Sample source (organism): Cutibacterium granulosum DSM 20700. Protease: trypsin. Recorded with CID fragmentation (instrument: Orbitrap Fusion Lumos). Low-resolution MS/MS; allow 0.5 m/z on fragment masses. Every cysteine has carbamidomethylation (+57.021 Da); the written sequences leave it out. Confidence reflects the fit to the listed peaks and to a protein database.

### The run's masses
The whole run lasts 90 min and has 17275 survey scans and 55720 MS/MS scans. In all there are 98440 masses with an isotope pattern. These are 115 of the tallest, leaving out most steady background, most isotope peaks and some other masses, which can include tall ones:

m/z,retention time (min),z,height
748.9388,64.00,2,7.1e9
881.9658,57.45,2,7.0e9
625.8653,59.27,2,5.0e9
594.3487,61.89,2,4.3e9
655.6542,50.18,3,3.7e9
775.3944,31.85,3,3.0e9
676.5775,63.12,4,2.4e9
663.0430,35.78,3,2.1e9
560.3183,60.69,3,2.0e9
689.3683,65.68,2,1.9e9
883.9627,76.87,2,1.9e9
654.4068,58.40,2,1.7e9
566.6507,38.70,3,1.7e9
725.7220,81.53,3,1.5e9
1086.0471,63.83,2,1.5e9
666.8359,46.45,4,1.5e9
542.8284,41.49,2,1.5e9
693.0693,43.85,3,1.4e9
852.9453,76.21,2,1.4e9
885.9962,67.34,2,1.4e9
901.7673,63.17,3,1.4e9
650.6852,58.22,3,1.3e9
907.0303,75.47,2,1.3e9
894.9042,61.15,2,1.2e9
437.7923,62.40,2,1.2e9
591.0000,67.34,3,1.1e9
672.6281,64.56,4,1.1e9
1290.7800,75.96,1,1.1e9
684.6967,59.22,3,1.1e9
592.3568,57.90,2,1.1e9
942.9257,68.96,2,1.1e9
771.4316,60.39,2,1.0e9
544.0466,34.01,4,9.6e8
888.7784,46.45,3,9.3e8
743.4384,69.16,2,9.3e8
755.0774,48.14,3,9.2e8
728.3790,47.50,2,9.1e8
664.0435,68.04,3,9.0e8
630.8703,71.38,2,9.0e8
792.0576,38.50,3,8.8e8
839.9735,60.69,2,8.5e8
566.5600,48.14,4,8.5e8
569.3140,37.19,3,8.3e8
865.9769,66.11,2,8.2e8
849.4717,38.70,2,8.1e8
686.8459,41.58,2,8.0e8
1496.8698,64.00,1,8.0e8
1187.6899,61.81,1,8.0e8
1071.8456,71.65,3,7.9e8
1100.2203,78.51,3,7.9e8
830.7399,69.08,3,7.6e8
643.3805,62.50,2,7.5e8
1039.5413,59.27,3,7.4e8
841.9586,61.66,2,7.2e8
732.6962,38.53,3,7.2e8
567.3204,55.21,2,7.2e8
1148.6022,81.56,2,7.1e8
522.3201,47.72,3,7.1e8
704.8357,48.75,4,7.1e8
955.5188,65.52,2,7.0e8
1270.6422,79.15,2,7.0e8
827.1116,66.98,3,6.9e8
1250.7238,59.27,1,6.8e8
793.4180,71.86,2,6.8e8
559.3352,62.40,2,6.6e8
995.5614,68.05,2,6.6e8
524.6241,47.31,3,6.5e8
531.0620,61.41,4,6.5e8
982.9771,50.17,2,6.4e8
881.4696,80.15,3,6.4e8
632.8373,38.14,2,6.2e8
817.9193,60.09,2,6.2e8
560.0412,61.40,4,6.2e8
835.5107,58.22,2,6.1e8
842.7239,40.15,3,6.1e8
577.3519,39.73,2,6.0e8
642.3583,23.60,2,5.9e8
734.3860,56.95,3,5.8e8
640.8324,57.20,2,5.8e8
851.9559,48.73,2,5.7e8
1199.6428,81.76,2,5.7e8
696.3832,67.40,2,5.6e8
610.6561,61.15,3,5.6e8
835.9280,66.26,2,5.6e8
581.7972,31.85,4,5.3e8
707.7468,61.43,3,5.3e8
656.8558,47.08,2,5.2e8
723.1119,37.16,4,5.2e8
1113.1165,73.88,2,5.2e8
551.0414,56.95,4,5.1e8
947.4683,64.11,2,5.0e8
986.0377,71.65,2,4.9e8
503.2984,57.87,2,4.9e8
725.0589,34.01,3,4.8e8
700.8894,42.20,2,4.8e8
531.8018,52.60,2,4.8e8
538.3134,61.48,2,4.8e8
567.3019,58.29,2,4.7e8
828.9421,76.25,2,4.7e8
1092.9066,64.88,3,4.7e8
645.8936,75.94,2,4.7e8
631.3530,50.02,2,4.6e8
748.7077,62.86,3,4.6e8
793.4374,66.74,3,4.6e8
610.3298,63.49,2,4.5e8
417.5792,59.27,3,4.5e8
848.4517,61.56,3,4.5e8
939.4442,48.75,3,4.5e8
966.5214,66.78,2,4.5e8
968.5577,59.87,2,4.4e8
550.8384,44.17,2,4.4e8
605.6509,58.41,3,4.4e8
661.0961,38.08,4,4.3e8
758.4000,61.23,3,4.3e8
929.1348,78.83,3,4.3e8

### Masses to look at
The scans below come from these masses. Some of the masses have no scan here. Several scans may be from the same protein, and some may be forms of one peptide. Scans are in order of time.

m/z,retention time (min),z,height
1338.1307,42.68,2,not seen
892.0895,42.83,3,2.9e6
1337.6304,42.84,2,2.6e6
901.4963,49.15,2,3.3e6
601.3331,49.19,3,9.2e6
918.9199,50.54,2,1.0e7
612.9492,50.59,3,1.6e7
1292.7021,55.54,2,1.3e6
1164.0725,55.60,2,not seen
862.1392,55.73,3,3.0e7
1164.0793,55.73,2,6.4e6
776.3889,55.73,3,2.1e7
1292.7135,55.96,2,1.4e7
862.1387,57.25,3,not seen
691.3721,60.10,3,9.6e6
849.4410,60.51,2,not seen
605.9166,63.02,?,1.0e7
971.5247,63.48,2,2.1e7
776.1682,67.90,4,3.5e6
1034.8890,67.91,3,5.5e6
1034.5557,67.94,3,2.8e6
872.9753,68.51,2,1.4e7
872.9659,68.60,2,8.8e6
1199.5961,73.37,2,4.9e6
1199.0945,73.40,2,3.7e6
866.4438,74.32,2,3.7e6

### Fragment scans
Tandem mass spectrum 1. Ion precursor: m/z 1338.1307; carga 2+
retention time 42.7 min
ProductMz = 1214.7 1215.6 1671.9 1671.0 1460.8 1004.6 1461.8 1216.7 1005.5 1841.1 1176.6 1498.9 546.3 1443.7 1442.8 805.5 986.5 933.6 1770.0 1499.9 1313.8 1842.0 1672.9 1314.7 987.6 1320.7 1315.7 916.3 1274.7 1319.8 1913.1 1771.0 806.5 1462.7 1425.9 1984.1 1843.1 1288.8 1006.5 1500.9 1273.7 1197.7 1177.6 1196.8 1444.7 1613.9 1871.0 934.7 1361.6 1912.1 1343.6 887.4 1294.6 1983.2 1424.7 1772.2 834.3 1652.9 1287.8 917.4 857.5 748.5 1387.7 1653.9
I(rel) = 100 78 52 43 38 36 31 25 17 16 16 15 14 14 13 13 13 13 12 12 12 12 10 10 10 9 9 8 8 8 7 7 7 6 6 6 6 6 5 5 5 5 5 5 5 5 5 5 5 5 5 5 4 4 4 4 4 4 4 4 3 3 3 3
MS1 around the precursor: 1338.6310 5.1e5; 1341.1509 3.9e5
Interpreted peaks:
748.5	y8
805.5	y9
933.6	y10
1214.7	y13
1313.8	y14
1498.9	y16
1613.9	y17
1671.0	y18
1770.0	y19
1841.1	y20
1912.1	y21
1983.2	y22
1176.6	b15
1361.6	b17
1460.8	b18
1196.8	y13-H2O
1197.7	y13-NH3
887.4	b12-H2O
1343.6	b17-H2O
1442.8	b18-H2O
1443.7	b18-NH3
546.3	b7-H2O or y6
986.5	b13-H2O or y11-H2O
1004.6	y11 or b13
934.7	y10+i
1177.6	b15+i
1215.6	y13+i
1314.7	y14+i
1444.7	b18-NH3+i
1461.8	b18+i
1499.9	y16+i
1671.9	y18+i
1771.0	y19+i
1842.0	y20+i
1984.1	y22+i
Best match: MSGGSSGGAAAAVGDGQVPIAQGSDGGGSIR picked at isotope +1
How sure: moderate
Close rivals: MSGGSSGGAAAAVGDGQVPIAQ[+0.9840]GSDGGGSIR (very low)
The 1 Da shift has two readings: isotope or deamidation.
From: Amidase (H641_04351, U1GJM3)

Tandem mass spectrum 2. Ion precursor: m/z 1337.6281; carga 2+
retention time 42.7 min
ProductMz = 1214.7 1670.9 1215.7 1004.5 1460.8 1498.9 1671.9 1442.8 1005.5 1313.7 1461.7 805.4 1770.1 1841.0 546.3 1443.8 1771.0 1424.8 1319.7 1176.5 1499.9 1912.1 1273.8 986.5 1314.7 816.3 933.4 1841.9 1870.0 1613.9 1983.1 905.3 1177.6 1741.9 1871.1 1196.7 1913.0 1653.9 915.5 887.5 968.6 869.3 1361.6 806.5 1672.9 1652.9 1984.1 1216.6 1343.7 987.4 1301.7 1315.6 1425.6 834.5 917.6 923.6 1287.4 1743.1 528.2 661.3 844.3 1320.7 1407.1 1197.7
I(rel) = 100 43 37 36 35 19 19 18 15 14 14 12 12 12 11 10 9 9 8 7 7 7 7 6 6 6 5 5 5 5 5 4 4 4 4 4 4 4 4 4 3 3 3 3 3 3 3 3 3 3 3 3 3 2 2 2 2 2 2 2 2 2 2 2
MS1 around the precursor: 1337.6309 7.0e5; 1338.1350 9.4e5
Interpreted peaks:
546.3	y6
661.3	y7
805.4	y9
933.4	y10
1214.7	y13
1313.7	y14
1498.9	y16
1613.9	y17
1670.9	y18
1770.1	y19
1841.0	y20
1912.1	y21
1983.1	y22
834.5	b11
905.3	b12
1176.5	b15
1361.6	b17
1460.8	b18
1741.9	b21
1870.0	b22
915.5	y10-H2O
1196.7	y13-H2O
1424.8	y15-NH3
816.3	b11-H2O
887.5	b12-H2O
1343.7	b17-H2O
1442.8	b18-H2O
1004.5	y11 or b13
1177.6	b15+i
1215.7	y13+i
1314.7	y14+i
1425.6	y15-NH3+i
1443.8	b18-H2O+i
1461.7	b18+i
1499.9	y16+i
1671.9	y18+i
1743.1	b21+i
1771.0	y19+i
1871.1	b22+i
1913.0	y21+i
1984.1	y22+i
Best match: MSGGSSGGAAAAVGDGQVPIAQGSDGGGSIR
How sure: high
Close rivals: n/a
From: Amidase (H641_04351, U1GJM3)

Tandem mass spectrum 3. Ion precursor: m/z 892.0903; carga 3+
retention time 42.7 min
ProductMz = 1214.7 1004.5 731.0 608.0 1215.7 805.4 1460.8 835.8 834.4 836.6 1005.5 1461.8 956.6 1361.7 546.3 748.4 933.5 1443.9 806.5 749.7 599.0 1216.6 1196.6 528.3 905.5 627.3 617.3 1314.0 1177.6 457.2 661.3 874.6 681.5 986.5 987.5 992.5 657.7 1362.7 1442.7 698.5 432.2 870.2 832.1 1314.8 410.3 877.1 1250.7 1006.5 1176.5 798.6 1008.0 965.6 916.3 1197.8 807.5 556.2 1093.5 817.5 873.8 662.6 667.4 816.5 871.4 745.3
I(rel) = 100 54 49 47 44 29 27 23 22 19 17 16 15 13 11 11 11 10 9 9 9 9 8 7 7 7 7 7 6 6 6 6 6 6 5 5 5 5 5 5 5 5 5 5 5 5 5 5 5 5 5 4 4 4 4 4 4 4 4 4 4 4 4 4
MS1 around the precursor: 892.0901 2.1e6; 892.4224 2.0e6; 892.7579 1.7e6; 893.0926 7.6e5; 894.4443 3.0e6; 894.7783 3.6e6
Same neutral mass as scan 2, in a different charge state and at about the same time. Shared peaks include scan 2's b15, b17, b18, y6, y7, y9, y10 and y13.
Interpreted peaks:
546.3	y6
661.3	y7
748.4	y8
805.4	y9
933.5	y10
1214.7	y13
608.0	y13²⁺
749.7	y16²⁺
956.6	y21²⁺
834.4	b11
905.5	b12
1176.5	b15
617.3	b16²⁺
1361.7	b17
681.5	b17²⁺
1460.8	b18
731.0	b18²⁺
1093.5	b26²⁺
1250.7	b30²⁺
528.3	y6-H2O
1196.6	y13-H2O
745.3	b10-H2O
1442.7	b18-H2O
835.8	b20²⁺ or y18²⁺
1004.5	y11 or b13
806.5	y9+i
1197.8	y13-H2O+i
1215.7	y13+i
1362.7	b17+i
1461.8	b18+i
Best match: MSGGSSGGAAAAVGDGQVPIAQGSDGGGSIR
How sure: high
Close rivals: n/a
From: Amidase (H641_04351, U1GJM3)

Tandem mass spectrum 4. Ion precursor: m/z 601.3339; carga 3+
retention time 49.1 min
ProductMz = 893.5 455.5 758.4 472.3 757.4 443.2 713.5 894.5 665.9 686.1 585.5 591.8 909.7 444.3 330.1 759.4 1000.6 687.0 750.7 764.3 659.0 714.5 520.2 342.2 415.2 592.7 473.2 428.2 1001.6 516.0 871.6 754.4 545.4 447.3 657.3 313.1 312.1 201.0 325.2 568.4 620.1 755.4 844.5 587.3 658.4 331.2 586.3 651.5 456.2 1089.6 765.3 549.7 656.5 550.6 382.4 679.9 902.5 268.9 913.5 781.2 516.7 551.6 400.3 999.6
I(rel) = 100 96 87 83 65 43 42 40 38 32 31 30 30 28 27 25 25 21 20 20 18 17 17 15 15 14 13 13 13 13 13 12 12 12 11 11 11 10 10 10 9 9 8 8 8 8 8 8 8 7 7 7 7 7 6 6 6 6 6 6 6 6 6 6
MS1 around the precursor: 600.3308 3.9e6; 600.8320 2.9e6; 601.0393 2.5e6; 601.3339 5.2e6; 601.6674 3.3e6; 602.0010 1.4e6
Interpreted peaks:
472.3	y4
585.5	y5
713.5	y6
909.7	y8
455.5	y8²⁺
520.2	y9²⁺
651.5	b6
893.5	b8
447.3	b8²⁺
1089.6	b10
545.4	b10²⁺
665.9	b12²⁺
568.4	y5-NH3
764.3	b7 or b14²⁺
473.2	y4+i
586.3	y5+i
894.5	b8+i
Best match: IHEGDVLEPVQIPVTR
How sure: very high
Close rivals: n/a
From: Dehydratase (L860_01120, A0A9X5LUM1)

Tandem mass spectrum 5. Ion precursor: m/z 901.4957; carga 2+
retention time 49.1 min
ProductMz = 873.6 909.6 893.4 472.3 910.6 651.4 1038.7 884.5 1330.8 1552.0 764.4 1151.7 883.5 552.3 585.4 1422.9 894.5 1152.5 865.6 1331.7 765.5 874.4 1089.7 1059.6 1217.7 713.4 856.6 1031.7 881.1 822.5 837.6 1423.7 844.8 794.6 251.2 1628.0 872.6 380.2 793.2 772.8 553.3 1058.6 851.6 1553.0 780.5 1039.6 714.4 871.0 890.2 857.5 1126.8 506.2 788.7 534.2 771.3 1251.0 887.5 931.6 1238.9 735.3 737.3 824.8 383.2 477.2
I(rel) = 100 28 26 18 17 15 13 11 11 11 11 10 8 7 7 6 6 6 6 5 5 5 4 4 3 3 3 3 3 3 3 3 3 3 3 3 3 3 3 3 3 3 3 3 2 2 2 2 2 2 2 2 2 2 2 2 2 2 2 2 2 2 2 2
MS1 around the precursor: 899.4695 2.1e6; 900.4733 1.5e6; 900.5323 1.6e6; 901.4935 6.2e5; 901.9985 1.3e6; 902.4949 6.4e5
The same neutral mass as scan 4, in a different charge state and at about the same time. Recurring here: that scan's b6, b8, b10, y4, y5, y6 and y8.
Interpreted peaks:
472.3	y4
585.4	y5
713.4	y6
909.6	y8
1038.7	y9
1151.7	y10
1251.0	y11
1422.9	y13
1552.0	y14
251.2	b2
380.2	b3
552.3	b5
651.4	b6
764.4	b7
893.4	b8
1089.7	b10
1217.7	b11
1330.8	b12
1628.0	b15
794.6	y7-H2O
534.2	b5-H2O
865.6	a8
553.3	b5+i
765.5	b7+i
894.5	b8+i
910.6	y8+i
1039.6	y9+i
1152.5	y10+i
1331.7	b12+i
1423.7	y13+i
1553.0	y14+i
Best match: IHEGDVLEPVQIPVTR
How sure: very high
Close rivals: n/a
From: Dehydratase (L860_01120, A0A9X5LUM1)

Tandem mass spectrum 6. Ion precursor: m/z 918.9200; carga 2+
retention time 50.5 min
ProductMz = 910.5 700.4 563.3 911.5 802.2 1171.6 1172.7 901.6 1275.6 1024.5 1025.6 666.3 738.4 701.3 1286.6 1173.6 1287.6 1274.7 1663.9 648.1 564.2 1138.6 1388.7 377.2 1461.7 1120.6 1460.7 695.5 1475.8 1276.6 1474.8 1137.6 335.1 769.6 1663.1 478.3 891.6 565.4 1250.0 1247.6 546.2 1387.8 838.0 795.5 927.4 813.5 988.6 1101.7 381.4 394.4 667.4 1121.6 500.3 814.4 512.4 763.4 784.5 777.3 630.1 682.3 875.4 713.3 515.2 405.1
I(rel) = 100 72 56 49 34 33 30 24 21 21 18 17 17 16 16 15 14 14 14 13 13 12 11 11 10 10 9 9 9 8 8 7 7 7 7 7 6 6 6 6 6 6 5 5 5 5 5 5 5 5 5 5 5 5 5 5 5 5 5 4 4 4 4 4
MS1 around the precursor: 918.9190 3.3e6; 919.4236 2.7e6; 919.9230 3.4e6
Interpreted peaks:
377.2	y3
563.3	y4
700.4	y5
1024.5	y8
1171.6	y9
1286.6	y10
1474.8	y12
802.2	y14²⁺
666.3	b7
927.4	b9
1137.6	b11
1274.7	b12
1460.7	b13
546.2	y4-NH3
682.3	y5-H2O
648.1	b7-H2O
1120.6	b11-NH3
335.1	a4
564.2	y4+i
667.4	b7+i
701.3	y5+i
1121.6	b11-NH3+i
1172.7	y9+i
1287.6	y10+i
1475.8	y12+i
Best match: YAGASTDFNPIHWSDR
How sure: very high
Close rivals: n/a
From: Dehydratase (L860_01120, A0A9X5LUM1)

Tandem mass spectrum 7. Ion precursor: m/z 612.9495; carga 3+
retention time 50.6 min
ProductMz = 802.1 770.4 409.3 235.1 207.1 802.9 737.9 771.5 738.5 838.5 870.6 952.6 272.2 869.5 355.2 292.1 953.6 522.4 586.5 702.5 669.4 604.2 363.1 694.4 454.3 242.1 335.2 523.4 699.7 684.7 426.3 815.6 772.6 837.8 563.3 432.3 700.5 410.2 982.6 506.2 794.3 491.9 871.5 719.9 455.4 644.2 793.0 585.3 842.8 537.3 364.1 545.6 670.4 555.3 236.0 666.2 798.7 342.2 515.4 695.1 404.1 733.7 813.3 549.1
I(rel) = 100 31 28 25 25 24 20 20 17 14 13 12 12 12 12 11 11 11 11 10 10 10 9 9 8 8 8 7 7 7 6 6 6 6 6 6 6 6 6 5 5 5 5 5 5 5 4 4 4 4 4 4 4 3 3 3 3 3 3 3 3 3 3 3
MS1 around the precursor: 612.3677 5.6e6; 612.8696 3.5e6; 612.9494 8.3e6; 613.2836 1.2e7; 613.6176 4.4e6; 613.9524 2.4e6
The same neutral mass as scan 6, at another charge and at about the same time. Recurring here: scan 6's b7, y4 and y14²⁺.
Interpreted peaks:
563.3	y4
586.5	y9²⁺
694.4	y11²⁺
737.9	y12²⁺
802.1	y14²⁺
235.1	b2
292.1	b3
363.1	b4
666.2	b7
272.2	y2-H2O
432.3	b5-H2O
207.1	a2
Best match: YAGASTDFNPIHWSDR
How sure: very high
Close rivals: n/a
From: Dehydratase (L860_01120, A0A9X5LUM1)

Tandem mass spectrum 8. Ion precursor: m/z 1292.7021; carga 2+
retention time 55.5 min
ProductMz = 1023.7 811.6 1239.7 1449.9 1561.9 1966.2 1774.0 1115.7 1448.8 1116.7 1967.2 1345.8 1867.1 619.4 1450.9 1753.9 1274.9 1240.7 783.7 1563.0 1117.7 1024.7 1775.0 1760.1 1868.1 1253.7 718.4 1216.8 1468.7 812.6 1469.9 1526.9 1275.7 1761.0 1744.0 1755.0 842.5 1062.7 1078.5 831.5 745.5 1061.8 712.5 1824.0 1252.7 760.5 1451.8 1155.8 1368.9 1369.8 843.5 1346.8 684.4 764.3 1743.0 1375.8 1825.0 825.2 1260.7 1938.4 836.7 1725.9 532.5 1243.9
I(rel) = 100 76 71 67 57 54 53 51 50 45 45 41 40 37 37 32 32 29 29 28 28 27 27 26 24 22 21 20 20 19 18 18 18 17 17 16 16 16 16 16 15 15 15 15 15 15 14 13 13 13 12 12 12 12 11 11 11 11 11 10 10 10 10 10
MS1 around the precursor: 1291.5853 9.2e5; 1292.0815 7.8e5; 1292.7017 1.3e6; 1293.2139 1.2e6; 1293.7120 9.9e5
Interpreted peaks:
532.5	y5
619.4	y6
718.4	y7
831.5	y8
1216.8	y12
1345.8	y13
1561.9	y15
1774.0	y17
712.5	b6
811.6	b7
1023.7	b9
1239.7	b11
1368.9	b12
1526.9	b14
1753.9	b16
1867.1	b17
1966.2	b18
783.7	a7
812.6	b7+i
1024.7	b9+i
1240.7	b11+i
1346.8	y13+i
1369.8	b12+i
1563.0	y15+i
1755.0	b16+i
1775.0	y17+i
1868.1	b17+i
1967.2	b18+i
Best match: FVRPVLVPDTDEGTQVIVSGQVTK
How sure: high
Close rivals: n/a
From: Dehydratase (L860_01120, A0A9X5LUM1)

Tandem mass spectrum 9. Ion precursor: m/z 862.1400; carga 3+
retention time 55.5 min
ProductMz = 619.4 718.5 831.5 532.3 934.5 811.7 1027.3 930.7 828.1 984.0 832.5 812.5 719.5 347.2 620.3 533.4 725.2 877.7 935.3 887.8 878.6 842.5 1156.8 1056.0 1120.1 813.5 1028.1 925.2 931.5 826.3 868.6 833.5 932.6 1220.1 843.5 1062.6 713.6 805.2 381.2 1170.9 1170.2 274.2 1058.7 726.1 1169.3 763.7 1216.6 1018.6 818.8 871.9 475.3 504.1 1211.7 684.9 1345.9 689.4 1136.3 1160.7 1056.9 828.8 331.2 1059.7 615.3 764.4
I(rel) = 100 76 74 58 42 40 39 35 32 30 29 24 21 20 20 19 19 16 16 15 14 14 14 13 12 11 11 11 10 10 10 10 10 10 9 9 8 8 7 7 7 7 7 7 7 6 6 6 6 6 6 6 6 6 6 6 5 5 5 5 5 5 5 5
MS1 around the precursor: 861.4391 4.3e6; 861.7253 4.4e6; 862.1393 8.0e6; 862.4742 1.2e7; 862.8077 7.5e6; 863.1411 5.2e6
The same neutral mass as scan 8, in a different charge state and at about the same time. Recurring here: that scan's b7, y5, y6, y7, y8, y12 and y13.
Interpreted peaks:
347.2	y3
475.3	y4
532.3	y5
619.4	y6
718.5	y7
831.5	y8
930.7	y9
1058.7	y10
1216.6	y12
1345.9	y13
887.8	y17²⁺
811.7	b7
684.9	b12²⁺
713.6	b13²⁺
828.1	b15²⁺
877.7	b16²⁺
1027.3	b19²⁺
1056.0	b20²⁺
1169.3	b22²⁺
1220.1	b23²⁺
868.6	b16-H2O²⁺
925.2	b17-H2O²⁺
533.4	y5+i
620.3	y6+i
719.5	y7+i
832.5	y8+i
931.5	y9+i
1059.7	y10+i
Best match: FVRPVLVPDTDEGTQVIVSGQVTK
How sure: very high
Close rivals: n/a
From: Dehydratase (L860_01120, A0A9X5LUM1)

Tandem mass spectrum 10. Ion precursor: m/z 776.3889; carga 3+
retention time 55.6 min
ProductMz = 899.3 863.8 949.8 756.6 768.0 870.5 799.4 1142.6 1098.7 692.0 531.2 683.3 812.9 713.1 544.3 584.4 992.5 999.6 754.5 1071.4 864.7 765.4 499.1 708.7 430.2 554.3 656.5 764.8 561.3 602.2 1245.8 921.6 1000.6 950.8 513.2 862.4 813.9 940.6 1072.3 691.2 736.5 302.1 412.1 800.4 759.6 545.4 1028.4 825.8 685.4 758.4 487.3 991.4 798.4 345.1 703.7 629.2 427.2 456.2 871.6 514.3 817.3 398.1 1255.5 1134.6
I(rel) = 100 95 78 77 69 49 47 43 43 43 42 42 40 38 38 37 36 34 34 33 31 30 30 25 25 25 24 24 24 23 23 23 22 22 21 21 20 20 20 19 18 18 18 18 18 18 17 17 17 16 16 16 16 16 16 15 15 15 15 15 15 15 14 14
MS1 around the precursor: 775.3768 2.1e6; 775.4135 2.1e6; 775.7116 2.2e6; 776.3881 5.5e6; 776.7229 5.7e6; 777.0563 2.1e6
Interpreted peaks:
345.1	y3
656.5	y12²⁺
713.1	y13²⁺
756.6	y14²⁺
812.9	y15²⁺
863.8	y16²⁺
899.3	y17²⁺
949.8	y18²⁺
1071.4	y20²⁺
302.1	b3
430.2	b4
531.2	b5
602.2	b6
799.4	b15²⁺
427.2	y4-NH3
412.1	b4-H2O
513.2	b5-H2O
798.4	b8-H2O
Best match: ADDQTATLSLDVTHEGQTVLGR
How sure: very high
Close rivals: n/a
From: Dehydratase (L860_01120, A0A9X5LUM1)

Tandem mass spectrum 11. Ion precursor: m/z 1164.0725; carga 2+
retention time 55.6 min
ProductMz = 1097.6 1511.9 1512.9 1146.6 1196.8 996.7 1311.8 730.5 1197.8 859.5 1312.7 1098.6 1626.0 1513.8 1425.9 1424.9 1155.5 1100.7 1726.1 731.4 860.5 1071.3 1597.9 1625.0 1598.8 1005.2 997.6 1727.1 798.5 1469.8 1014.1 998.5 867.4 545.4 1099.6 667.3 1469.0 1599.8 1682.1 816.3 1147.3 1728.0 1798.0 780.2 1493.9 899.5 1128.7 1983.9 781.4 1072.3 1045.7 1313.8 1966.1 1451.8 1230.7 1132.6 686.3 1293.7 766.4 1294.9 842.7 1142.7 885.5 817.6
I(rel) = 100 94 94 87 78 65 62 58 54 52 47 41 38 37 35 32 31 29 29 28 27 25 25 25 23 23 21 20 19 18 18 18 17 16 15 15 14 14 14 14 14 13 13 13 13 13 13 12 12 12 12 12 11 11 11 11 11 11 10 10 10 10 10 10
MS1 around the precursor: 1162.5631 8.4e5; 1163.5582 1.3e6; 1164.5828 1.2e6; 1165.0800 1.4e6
Interpreted peaks:
545.4	y5
730.5	y7
859.5	y8
996.7	y9
1097.6	y10
1196.8	y11
1311.8	y12
1424.9	y13
1511.9	y14
1625.0	y15
1726.1	y16
1071.3	y20²⁺
1128.7	y21²⁺
816.3	b8
1230.7	b12
1597.9	b15
1293.7	y12-H2O
1493.9	y14-H2O
686.3	b7-NH3
798.5	b8-H2O
885.5	b9-H2O
1451.8	b14-NH3
1966.1	b19-NH3
1155.5	p-H2O²⁺
731.4	y7+i
860.5	y8+i
997.6	y9+i
1098.6	y10+i
1197.8	y11+i
1294.9	y12-H2O+i
1312.7	y12+i
1425.9	y13+i
1512.9	y14+i
1598.8	b15+i
1727.1	y16+i
Best match: ADDQTATLSLDVTHEGQTVLGR
How sure: high
Close rivals: n/a
From: Dehydratase (L860_01120, A0A9X5LUM1)

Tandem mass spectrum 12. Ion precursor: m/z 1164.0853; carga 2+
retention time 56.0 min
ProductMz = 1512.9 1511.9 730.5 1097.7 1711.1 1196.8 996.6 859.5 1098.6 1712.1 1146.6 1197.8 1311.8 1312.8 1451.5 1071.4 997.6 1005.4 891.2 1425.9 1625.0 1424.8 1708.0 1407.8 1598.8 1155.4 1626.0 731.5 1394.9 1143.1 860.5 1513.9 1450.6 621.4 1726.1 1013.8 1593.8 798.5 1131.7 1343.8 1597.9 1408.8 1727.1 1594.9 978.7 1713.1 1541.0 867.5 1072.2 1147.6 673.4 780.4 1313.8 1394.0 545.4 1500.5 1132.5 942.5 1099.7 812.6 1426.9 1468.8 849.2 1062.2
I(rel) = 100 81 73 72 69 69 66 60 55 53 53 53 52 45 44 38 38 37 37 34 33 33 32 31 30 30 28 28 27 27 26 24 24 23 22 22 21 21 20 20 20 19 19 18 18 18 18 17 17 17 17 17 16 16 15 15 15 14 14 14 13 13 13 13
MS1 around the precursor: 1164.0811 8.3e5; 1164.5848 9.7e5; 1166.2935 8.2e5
Same precursor as scan 11 and at about the same time. Recurring here: that scan's y10, y11, y12, y13, y14, y15, y16 and y20²⁺.
Interpreted peaks:
545.4	y5
673.4	y6
730.5	y7
859.5	y8
996.6	y9
1097.7	y10
1196.8	y11
1311.8	y12
1424.8	y13
1511.9	y14
1625.0	y15
1726.1	y16
1013.8	y19²⁺
1071.4	y20²⁺
1131.7	b11
1468.8	b14
1597.9	b15
942.5	b18²⁺
978.7	y9-H2O
1062.2	y20-H2O²⁺
798.5	b8-H2O
1155.4	p-H2O²⁺
731.5	y7+i
860.5	y8+i
997.6	y9+i
1098.6	y10+i
1197.8	y11+i
1312.8	y12+i
1425.9	y13+i
1626.0	y15+i
1727.1	y16+i
Best match: ADDQTATLSLDVTHEGQTVLGR
How sure: very high
Close rivals: n/a
From: Dehydratase (L860_01120, A0A9X5LUM1)

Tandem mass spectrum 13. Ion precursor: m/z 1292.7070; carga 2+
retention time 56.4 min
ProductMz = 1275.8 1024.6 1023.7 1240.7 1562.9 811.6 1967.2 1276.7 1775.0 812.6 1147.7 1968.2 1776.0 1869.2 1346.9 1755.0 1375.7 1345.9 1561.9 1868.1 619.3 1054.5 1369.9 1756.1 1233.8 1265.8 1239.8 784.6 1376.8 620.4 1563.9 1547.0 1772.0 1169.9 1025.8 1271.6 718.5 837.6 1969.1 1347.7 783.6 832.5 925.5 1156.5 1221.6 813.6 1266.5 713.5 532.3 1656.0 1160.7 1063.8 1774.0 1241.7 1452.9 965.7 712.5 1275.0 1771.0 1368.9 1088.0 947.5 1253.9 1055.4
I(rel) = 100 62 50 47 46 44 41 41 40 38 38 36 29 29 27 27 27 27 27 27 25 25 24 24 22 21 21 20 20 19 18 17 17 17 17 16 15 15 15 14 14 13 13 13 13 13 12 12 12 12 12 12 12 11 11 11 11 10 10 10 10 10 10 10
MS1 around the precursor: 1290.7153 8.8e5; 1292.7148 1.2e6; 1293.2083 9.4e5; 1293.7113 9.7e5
Same neutral mass as scan 9, at another charge. Shared peaks include scan 9's b7, b13²⁺, y5, y6, y7 and y13.
Interpreted peaks:
532.3	y5
619.3	y6
718.5	y7
1345.9	y13
1561.9	y15
1774.0	y17
1169.9	y22²⁺
712.5	b6
811.6	b7
1023.7	b9
1239.8	b11
1368.9	b12
713.5	b13²⁺
783.6	a7
1346.9	y13+i
Best match: FVRPVLVPDTDEGTQVIVSGQVTK
How sure: high
Close rivals: n/a
From: Dehydratase (L860_01120, A0A9X5LUM1)

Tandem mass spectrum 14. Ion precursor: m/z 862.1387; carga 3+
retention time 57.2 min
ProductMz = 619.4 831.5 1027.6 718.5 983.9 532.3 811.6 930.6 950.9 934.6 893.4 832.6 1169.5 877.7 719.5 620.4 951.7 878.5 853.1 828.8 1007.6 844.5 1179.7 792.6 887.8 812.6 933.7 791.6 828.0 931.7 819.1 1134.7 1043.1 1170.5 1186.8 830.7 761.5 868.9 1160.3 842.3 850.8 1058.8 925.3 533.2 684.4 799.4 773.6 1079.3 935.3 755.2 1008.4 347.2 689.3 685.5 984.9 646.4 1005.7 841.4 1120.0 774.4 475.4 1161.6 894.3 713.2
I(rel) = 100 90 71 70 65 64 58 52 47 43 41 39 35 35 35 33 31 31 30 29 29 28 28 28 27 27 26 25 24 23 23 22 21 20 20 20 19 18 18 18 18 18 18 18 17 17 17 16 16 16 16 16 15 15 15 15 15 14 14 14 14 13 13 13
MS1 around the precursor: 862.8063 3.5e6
Same precursor as scan 9, but 2 min later. The peaks in common include that scan's y4, y5, y6, y7, y8, y9, y10 and y17²⁺.
Interpreted peaks:
347.2	y3
475.4	y4
532.3	y5
619.4	y6
718.5	y7
831.5	y8
930.6	y9
1058.8	y10
887.8	y17²⁺
1043.1	y20²⁺
811.6	b7
828.0	b15²⁺
877.7	b16²⁺
983.9	b18²⁺
1120.0	b21²⁺
1005.7	b9-H2O
819.1	b15-H2O²⁺
1160.3	b22-H2O²⁺
1169.5	b22²⁺ or y22²⁺
533.2	y5+i
620.4	y6+i
719.5	y7+i
812.6	b7+i
832.6	y8+i
931.7	y9+i
Best match: FVRPVLVPDTDEGTQVIVSGQVTK
How sure: very high
Close rivals: n/a
From: Dehydratase (L860_01120, A0A9X5LUM1)

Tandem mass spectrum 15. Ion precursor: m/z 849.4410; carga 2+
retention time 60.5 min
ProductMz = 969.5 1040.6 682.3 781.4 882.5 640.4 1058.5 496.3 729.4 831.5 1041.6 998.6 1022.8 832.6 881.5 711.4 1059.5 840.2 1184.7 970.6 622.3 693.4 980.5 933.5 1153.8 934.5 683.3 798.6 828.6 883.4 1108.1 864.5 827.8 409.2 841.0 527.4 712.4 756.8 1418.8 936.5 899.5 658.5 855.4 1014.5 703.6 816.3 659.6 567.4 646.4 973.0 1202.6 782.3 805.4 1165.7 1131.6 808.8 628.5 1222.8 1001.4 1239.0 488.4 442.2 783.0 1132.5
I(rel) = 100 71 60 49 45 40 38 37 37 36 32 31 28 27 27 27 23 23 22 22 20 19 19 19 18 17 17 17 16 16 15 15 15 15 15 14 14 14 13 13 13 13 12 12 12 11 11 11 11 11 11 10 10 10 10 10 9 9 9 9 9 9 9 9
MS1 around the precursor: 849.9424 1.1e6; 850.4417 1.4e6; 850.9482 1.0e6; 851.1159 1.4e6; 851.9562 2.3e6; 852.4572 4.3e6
Interpreted peaks:
409.2	y3
496.3	y4
567.4	y5
682.3	y6
781.4	y7
882.5	y8
969.5	y9
1040.6	y10
1153.8	y11
658.5	b7
729.4	b8
1131.6	b12
1202.6	b13
527.4	b6-H2O
640.4	b7-H2O
711.4	b8-H2O
899.5	b10-H2O
998.6	b11-H2O
1184.7	b13-H2O
1418.8	b15-H2O
683.3	y6+i
712.4	b8-H2O+i
782.3	y7+i
883.4	y8+i
970.6	y9+i
1041.6	y10+i
1132.5	b12+i
Best match: TLAASTLASTVDASFSR
How sure: very high
Close rivals: n/a
From: ATPase family protein (H641_09903, U1GD33)

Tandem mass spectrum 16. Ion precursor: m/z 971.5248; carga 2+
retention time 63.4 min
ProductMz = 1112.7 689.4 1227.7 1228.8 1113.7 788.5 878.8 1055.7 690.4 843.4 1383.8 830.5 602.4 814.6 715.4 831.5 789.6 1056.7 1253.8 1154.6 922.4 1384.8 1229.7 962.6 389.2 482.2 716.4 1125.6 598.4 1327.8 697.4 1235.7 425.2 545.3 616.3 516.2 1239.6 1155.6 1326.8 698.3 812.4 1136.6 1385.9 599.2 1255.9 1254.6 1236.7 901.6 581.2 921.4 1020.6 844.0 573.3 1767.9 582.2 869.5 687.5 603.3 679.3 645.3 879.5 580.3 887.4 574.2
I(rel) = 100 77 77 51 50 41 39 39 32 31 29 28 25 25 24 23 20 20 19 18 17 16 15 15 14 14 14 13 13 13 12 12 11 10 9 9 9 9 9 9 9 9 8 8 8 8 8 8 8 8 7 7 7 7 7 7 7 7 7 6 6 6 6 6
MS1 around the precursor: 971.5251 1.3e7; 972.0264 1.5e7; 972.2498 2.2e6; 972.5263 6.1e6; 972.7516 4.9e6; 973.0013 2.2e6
Interpreted peaks:
389.2	y3
545.3	y5
602.4	y6
689.4	y7
788.5	y8
901.6	y9
1055.7	y11
1112.7	y12
1227.7	y13
1326.8	y14
1383.8	y15
814.6	y17²⁺
843.4	y18²⁺
878.8	y19²⁺
922.4	y20²⁺
616.3	b7
715.4	b8
830.5	b9
887.4	b10
1154.6	b13
1253.8	b14
1767.9	b20
598.4	b7-H2O
697.4	b8-H2O
812.4	b9-H2O
869.5	b10-H2O
1136.6	b13-H2O
1235.7	b14-H2O
687.5	a8
962.6	p-H2O²⁺
603.3	y6+i
690.4	y7+i
716.4	b8+i
789.6	y8+i
1056.7	y11+i
1113.7	y12+i
1155.6	b13+i
1228.8	y13+i
1236.7	b14-H2O+i
1254.6	b14+i
1384.8	y15+i
Best match: VSAGPFGVDGPGLVSGGVITR
How sure: very high
Close rivals: n/a
From: Amidase (H641_04351, U1GJM3)

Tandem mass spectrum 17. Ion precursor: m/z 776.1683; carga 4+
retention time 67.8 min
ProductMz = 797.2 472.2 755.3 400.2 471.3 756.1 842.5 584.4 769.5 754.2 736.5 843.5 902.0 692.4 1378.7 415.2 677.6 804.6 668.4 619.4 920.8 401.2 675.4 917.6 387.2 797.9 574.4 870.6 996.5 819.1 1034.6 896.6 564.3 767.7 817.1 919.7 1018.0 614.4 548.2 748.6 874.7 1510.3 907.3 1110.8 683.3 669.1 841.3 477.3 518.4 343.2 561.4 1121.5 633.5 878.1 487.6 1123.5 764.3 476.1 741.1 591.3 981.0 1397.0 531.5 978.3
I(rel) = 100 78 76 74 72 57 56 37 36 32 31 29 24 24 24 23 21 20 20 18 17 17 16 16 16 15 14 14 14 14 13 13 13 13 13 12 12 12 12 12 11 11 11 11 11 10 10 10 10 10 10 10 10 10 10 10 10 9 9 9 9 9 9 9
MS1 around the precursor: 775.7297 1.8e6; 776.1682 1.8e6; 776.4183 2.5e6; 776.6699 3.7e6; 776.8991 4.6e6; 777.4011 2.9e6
Interpreted peaks:
343.2	y3
400.2	y4
471.3	y5
584.4	y6
769.5	y8
754.2	y22³⁺
614.4	b6
842.5	b8
996.5	b10
677.6	b13²⁺
755.3	b15²⁺
1110.8	b21²⁺
878.1	b25³⁺
920.8	b27³⁺
668.4	y13²⁺ or b13-H2O²⁺
797.2	y15²⁺ or y23³⁺
401.2	y4+i
843.5	b8+i
Best match: KLDAGEVEPGPLFGVPCPIKDLNALAGAPR
How sure: high
Close rivals: n/a
From: Amidase (H641_04351, U1GJM3)

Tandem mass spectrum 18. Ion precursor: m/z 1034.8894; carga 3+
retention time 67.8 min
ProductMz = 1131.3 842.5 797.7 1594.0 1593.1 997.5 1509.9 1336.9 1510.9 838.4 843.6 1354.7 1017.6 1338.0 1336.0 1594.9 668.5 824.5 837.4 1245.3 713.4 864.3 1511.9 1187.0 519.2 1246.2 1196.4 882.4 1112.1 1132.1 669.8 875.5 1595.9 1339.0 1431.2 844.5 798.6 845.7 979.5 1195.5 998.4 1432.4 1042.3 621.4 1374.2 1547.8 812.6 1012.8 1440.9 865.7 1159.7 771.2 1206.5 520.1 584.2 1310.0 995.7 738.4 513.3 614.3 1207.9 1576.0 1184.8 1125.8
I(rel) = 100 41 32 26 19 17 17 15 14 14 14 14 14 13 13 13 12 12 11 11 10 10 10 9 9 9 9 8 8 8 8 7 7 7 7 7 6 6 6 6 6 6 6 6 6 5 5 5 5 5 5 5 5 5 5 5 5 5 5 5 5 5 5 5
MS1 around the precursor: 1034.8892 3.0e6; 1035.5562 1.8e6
Interpreted peaks: no ion series assigned
Best match: not identified

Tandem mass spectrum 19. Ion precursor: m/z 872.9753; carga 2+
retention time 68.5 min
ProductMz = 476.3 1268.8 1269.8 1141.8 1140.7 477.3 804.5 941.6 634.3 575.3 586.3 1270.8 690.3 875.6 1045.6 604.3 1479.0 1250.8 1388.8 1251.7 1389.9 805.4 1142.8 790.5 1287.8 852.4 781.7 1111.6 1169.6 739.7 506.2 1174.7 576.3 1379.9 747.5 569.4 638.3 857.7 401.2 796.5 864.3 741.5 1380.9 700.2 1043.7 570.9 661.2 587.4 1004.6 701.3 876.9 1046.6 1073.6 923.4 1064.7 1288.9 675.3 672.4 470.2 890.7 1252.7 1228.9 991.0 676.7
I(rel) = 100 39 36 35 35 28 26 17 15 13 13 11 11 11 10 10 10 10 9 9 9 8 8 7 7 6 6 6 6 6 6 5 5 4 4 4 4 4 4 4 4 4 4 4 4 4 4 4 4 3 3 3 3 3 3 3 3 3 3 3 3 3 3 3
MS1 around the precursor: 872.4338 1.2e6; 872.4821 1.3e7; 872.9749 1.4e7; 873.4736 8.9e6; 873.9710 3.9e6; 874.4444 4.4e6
Interpreted peaks:
506.2	y4
634.3	y5
747.5	y6
804.5	y7
875.6	y8
1045.6	y10
1174.7	y11
941.6	b10
1111.6	b12
672.4	a7
805.4	y7+i
1046.6	y10+i
Best match: TGVELAEGLAGIQMISR
How sure: high
Close rivals: n/a
From: Amidase (H641_04351, U1GJM3)

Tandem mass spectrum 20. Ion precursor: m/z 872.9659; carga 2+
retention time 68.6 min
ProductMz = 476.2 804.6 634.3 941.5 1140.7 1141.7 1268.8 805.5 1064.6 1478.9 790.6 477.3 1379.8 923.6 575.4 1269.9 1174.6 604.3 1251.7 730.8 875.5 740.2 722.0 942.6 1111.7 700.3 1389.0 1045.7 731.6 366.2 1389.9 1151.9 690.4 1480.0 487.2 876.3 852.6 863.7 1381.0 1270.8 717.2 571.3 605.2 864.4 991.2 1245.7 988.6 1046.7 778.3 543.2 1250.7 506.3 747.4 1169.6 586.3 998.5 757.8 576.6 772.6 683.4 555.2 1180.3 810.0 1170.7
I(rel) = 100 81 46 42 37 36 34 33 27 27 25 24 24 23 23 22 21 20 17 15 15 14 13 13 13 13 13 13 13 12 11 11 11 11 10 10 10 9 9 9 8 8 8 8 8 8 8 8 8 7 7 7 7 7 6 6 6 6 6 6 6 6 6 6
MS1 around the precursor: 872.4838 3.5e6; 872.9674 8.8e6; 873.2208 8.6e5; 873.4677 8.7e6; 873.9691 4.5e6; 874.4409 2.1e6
Same precursor as scan 19 and at about the same time. The peaks in common include scan 19's b12, y4, y5, y6, y7, y8, y10 and y11.
Interpreted peaks:
506.3	y4
634.3	y5
747.4	y6
804.6	y7
875.5	y8
988.6	y9
1045.7	y10
1174.6	y11
1245.7	y12
571.3	b6
700.3	b7
941.5	b10
998.5	b11
1111.7	b12
683.4	b7-NH3
852.6	b9-H2O
923.6	b10-H2O
543.2	a6
805.5	y7+i
876.3	y8+i
942.6	b10+i
1046.7	y10+i
Best match: TGVELAEGLAGIQMISR
How sure: very high
Close rivals: n/a
From: Amidase (H641_04351, U1GJM3)

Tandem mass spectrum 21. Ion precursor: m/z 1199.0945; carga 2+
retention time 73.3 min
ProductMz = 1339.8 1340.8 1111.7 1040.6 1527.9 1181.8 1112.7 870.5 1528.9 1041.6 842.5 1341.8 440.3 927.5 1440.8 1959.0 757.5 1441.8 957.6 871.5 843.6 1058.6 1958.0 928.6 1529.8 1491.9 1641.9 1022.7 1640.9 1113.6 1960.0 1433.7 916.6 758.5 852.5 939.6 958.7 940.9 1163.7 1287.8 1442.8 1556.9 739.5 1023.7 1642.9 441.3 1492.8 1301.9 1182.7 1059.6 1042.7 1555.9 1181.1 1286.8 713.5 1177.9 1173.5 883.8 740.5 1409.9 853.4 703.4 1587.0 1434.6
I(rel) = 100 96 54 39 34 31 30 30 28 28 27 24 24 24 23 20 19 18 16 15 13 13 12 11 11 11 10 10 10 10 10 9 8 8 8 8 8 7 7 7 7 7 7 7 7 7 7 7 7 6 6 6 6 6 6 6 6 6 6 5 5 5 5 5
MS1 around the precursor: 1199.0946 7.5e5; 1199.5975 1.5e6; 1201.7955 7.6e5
Interpreted peaks:
440.3	y4
842.5	y8
1111.7	y11
1339.8	y13
1527.9	y15
1640.9	y16
757.5	b8
870.5	b9
1058.6	b11
1286.8	b13
1555.9	b16
1958.0	b20
739.5	b8-H2O
852.5	b9-H2O
1040.6	b11-H2O
957.6	y9 or b10
1440.8	y14 or b15
441.3	y4+i
758.5	b8+i
843.6	y8+i
853.4	b9-H2O+i
871.5	b9+i
1041.6	b11-H2O+i
1059.6	b11+i
1112.7	y11+i
1340.8	y13+i
1528.9	y15+i
1556.9	b16+i
1641.9	y16+i
Best match: DTAAALDVISTPMPGDPFSAPPAR
How sure: high
Close rivals: n/a
From: Amidase (H641_04351, U1GJM3)

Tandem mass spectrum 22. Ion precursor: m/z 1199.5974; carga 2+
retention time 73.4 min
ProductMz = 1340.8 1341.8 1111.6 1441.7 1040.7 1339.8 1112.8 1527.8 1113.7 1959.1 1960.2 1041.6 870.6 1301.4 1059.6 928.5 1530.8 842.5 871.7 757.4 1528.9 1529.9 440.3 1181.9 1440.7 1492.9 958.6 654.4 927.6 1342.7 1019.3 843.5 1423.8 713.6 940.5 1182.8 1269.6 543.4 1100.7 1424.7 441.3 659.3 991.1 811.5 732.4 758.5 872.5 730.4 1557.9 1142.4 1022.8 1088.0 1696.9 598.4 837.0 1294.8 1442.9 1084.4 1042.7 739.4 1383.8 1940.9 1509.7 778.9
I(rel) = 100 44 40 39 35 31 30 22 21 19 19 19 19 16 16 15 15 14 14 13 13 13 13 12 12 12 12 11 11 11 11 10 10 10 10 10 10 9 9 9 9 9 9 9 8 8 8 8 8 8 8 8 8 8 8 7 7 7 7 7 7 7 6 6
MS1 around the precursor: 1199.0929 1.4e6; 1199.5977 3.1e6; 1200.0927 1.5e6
Interpreted peaks:
440.3	y4
598.4	y6
842.5	y8
1111.6	y11
1339.8	y13
1527.8	y15
543.4	b6
757.4	b8
870.6	b9
1383.8	b14
1509.7	y15-H2O
739.4	b8-H2O
1040.7	b11-H2O
1940.9	b20-NH3
940.5	y9-NH3 or b10-NH3
1440.7	y14 or b15
758.5	b8+i
1041.6	b11-H2O+i
1112.8	y11+i
1528.9	y15+i
Best match: DTAAALDVISTPMPGDPFSAPPAR picked at isotope +1
How sure: high
Close rivals: n/a
From: Amidase (H641_04351, U1GJM3)

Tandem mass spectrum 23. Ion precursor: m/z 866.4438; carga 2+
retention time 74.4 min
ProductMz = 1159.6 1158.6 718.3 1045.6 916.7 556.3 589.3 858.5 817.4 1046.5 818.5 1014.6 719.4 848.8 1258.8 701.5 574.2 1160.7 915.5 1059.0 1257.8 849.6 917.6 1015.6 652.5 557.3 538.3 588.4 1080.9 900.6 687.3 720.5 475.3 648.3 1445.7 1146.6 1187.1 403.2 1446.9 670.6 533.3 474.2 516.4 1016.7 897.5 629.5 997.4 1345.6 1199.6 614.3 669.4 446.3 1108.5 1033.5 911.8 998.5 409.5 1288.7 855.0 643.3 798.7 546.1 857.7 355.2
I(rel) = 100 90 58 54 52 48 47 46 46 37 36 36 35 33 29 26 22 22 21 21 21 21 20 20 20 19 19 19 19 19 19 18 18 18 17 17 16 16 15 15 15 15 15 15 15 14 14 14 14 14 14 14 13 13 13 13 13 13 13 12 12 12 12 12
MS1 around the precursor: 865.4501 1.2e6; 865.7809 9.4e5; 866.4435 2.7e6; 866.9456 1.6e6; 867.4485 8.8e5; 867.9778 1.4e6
Interpreted peaks:
403.2	y3
474.2	y4
589.3	y5
718.3	y6
817.4	y7
916.7	y8
1045.6	y9
1158.6	y10
1257.8	y11
629.5	y11²⁺
1445.7	y13
475.3	b5
574.2	b6
687.3	b7
915.5	b9
1014.6	b10
1258.8	b12
556.3	b6-H2O
669.4	b7-H2O
897.5	b9-H2O
857.7	p-H2O²⁺
719.4	y6+i
917.6	y8+i
1015.6	b10+i
1046.5	y9+i
1446.9	y13+i
Best match: TGQTSVIEVVEDALDR
How sure: very high
Close rivals: n/a
From: Amidase (H641_04351, U1GJM3)

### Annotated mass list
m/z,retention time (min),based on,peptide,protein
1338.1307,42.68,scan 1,MSGGSSGGAAAAVGDGQVPIAQGSDGGGSIR picked at isotope +1 (uncertain),Amidase (U1GJM3)
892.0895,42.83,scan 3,MSGGSSGGAAAAVGDGQVPIAQGSDGGGSIR,Amidase (U1GJM3)
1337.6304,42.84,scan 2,MSGGSSGGAAAAVGDGQVPIAQGSDGGGSIR,Amidase (U1GJM3)
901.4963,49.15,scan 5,IHEGDVLEPVQIPVTR,Dehydratase (A0A9X5LUM1)
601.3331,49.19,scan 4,IHEGDVLEPVQIPVTR,Dehydratase (A0A9X5LUM1)
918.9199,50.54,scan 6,YAGASTDFNPIHWSDR,Dehydratase (A0A9X5LUM1)
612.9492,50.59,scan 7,YAGASTDFNPIHWSDR,Dehydratase (A0A9X5LUM1)
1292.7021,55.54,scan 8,FVRPVLVPDTDEGTQVIVSGQVTK,Dehydratase (A0A9X5LUM1)
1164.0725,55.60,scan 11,ADDQTATLSLDVTHEGQTVLGR,Dehydratase (A0A9X5LUM1)
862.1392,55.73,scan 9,FVRPVLVPDTDEGTQVIVSGQVTK,Dehydratase (A0A9X5LUM1)
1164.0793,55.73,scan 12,ADDQTATLSLDVTHEGQTVLGR,Dehydratase (A0A9X5LUM1)
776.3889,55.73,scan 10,ADDQTATLSLDVTHEGQTVLGR,Dehydratase (A0A9X5LUM1)
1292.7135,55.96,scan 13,FVRPVLVPDTDEGTQVIVSGQVTK,Dehydratase (A0A9X5LUM1)
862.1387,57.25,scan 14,FVRPVLVPDTDEGTQVIVSGQVTK,Dehydratase (A0A9X5LUM1)
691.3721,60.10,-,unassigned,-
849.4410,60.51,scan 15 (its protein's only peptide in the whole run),TLAASTLASTVDASFSR,ATPase family protein (U1GD33) (rests on one peptide)
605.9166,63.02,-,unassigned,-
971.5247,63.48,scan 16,VSAGPFGVDGPGLVSGGVITR,Amidase (U1GJM3)
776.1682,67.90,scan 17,KLDAGEVEPGPLFGVPCPIKDLNALAGAPR,Amidase (U1GJM3)
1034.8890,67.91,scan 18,unassigned,-
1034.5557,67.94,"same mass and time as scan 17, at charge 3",KLDAGEVEPGPLFGVPCPIKDLNALAGAPR,Amidase (U1GJM3)
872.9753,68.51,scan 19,TGVELAEGLAGIQMISR,Amidase (U1GJM3)
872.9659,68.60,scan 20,TGVELAEGLAGIQMISR,Amidase (U1GJM3)
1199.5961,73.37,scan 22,DTAAALDVISTPMPGDPFSAPPAR picked at isotope +1,Amidase (U1GJM3)
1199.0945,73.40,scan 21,DTAAALDVISTPMPGDPFSAPPAR,Amidase (U1GJM3)
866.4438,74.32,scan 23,TGQTSVIEVVEDALDR,Amidase (U1GJM3)

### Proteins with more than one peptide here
- Scans 1, 2, 3, 16, 17, 19, 20, 21, 22 and 23: 6 peptides of Amidase (H641_04351, U1GJM3). These scans cover residues 15-30, 57-86, 147-177, 195-215, 219-242 and 344-360 of its 458 residues.
- Scans 4, 5, 6, 7, 8, 9, 10, 11, 12, 13 and 14: 4 peptides of Dehydratase (L860_01120, A0A9X5LUM1). These scans cover residues 6-21, 27-42 and 84-129 of its 139 residues.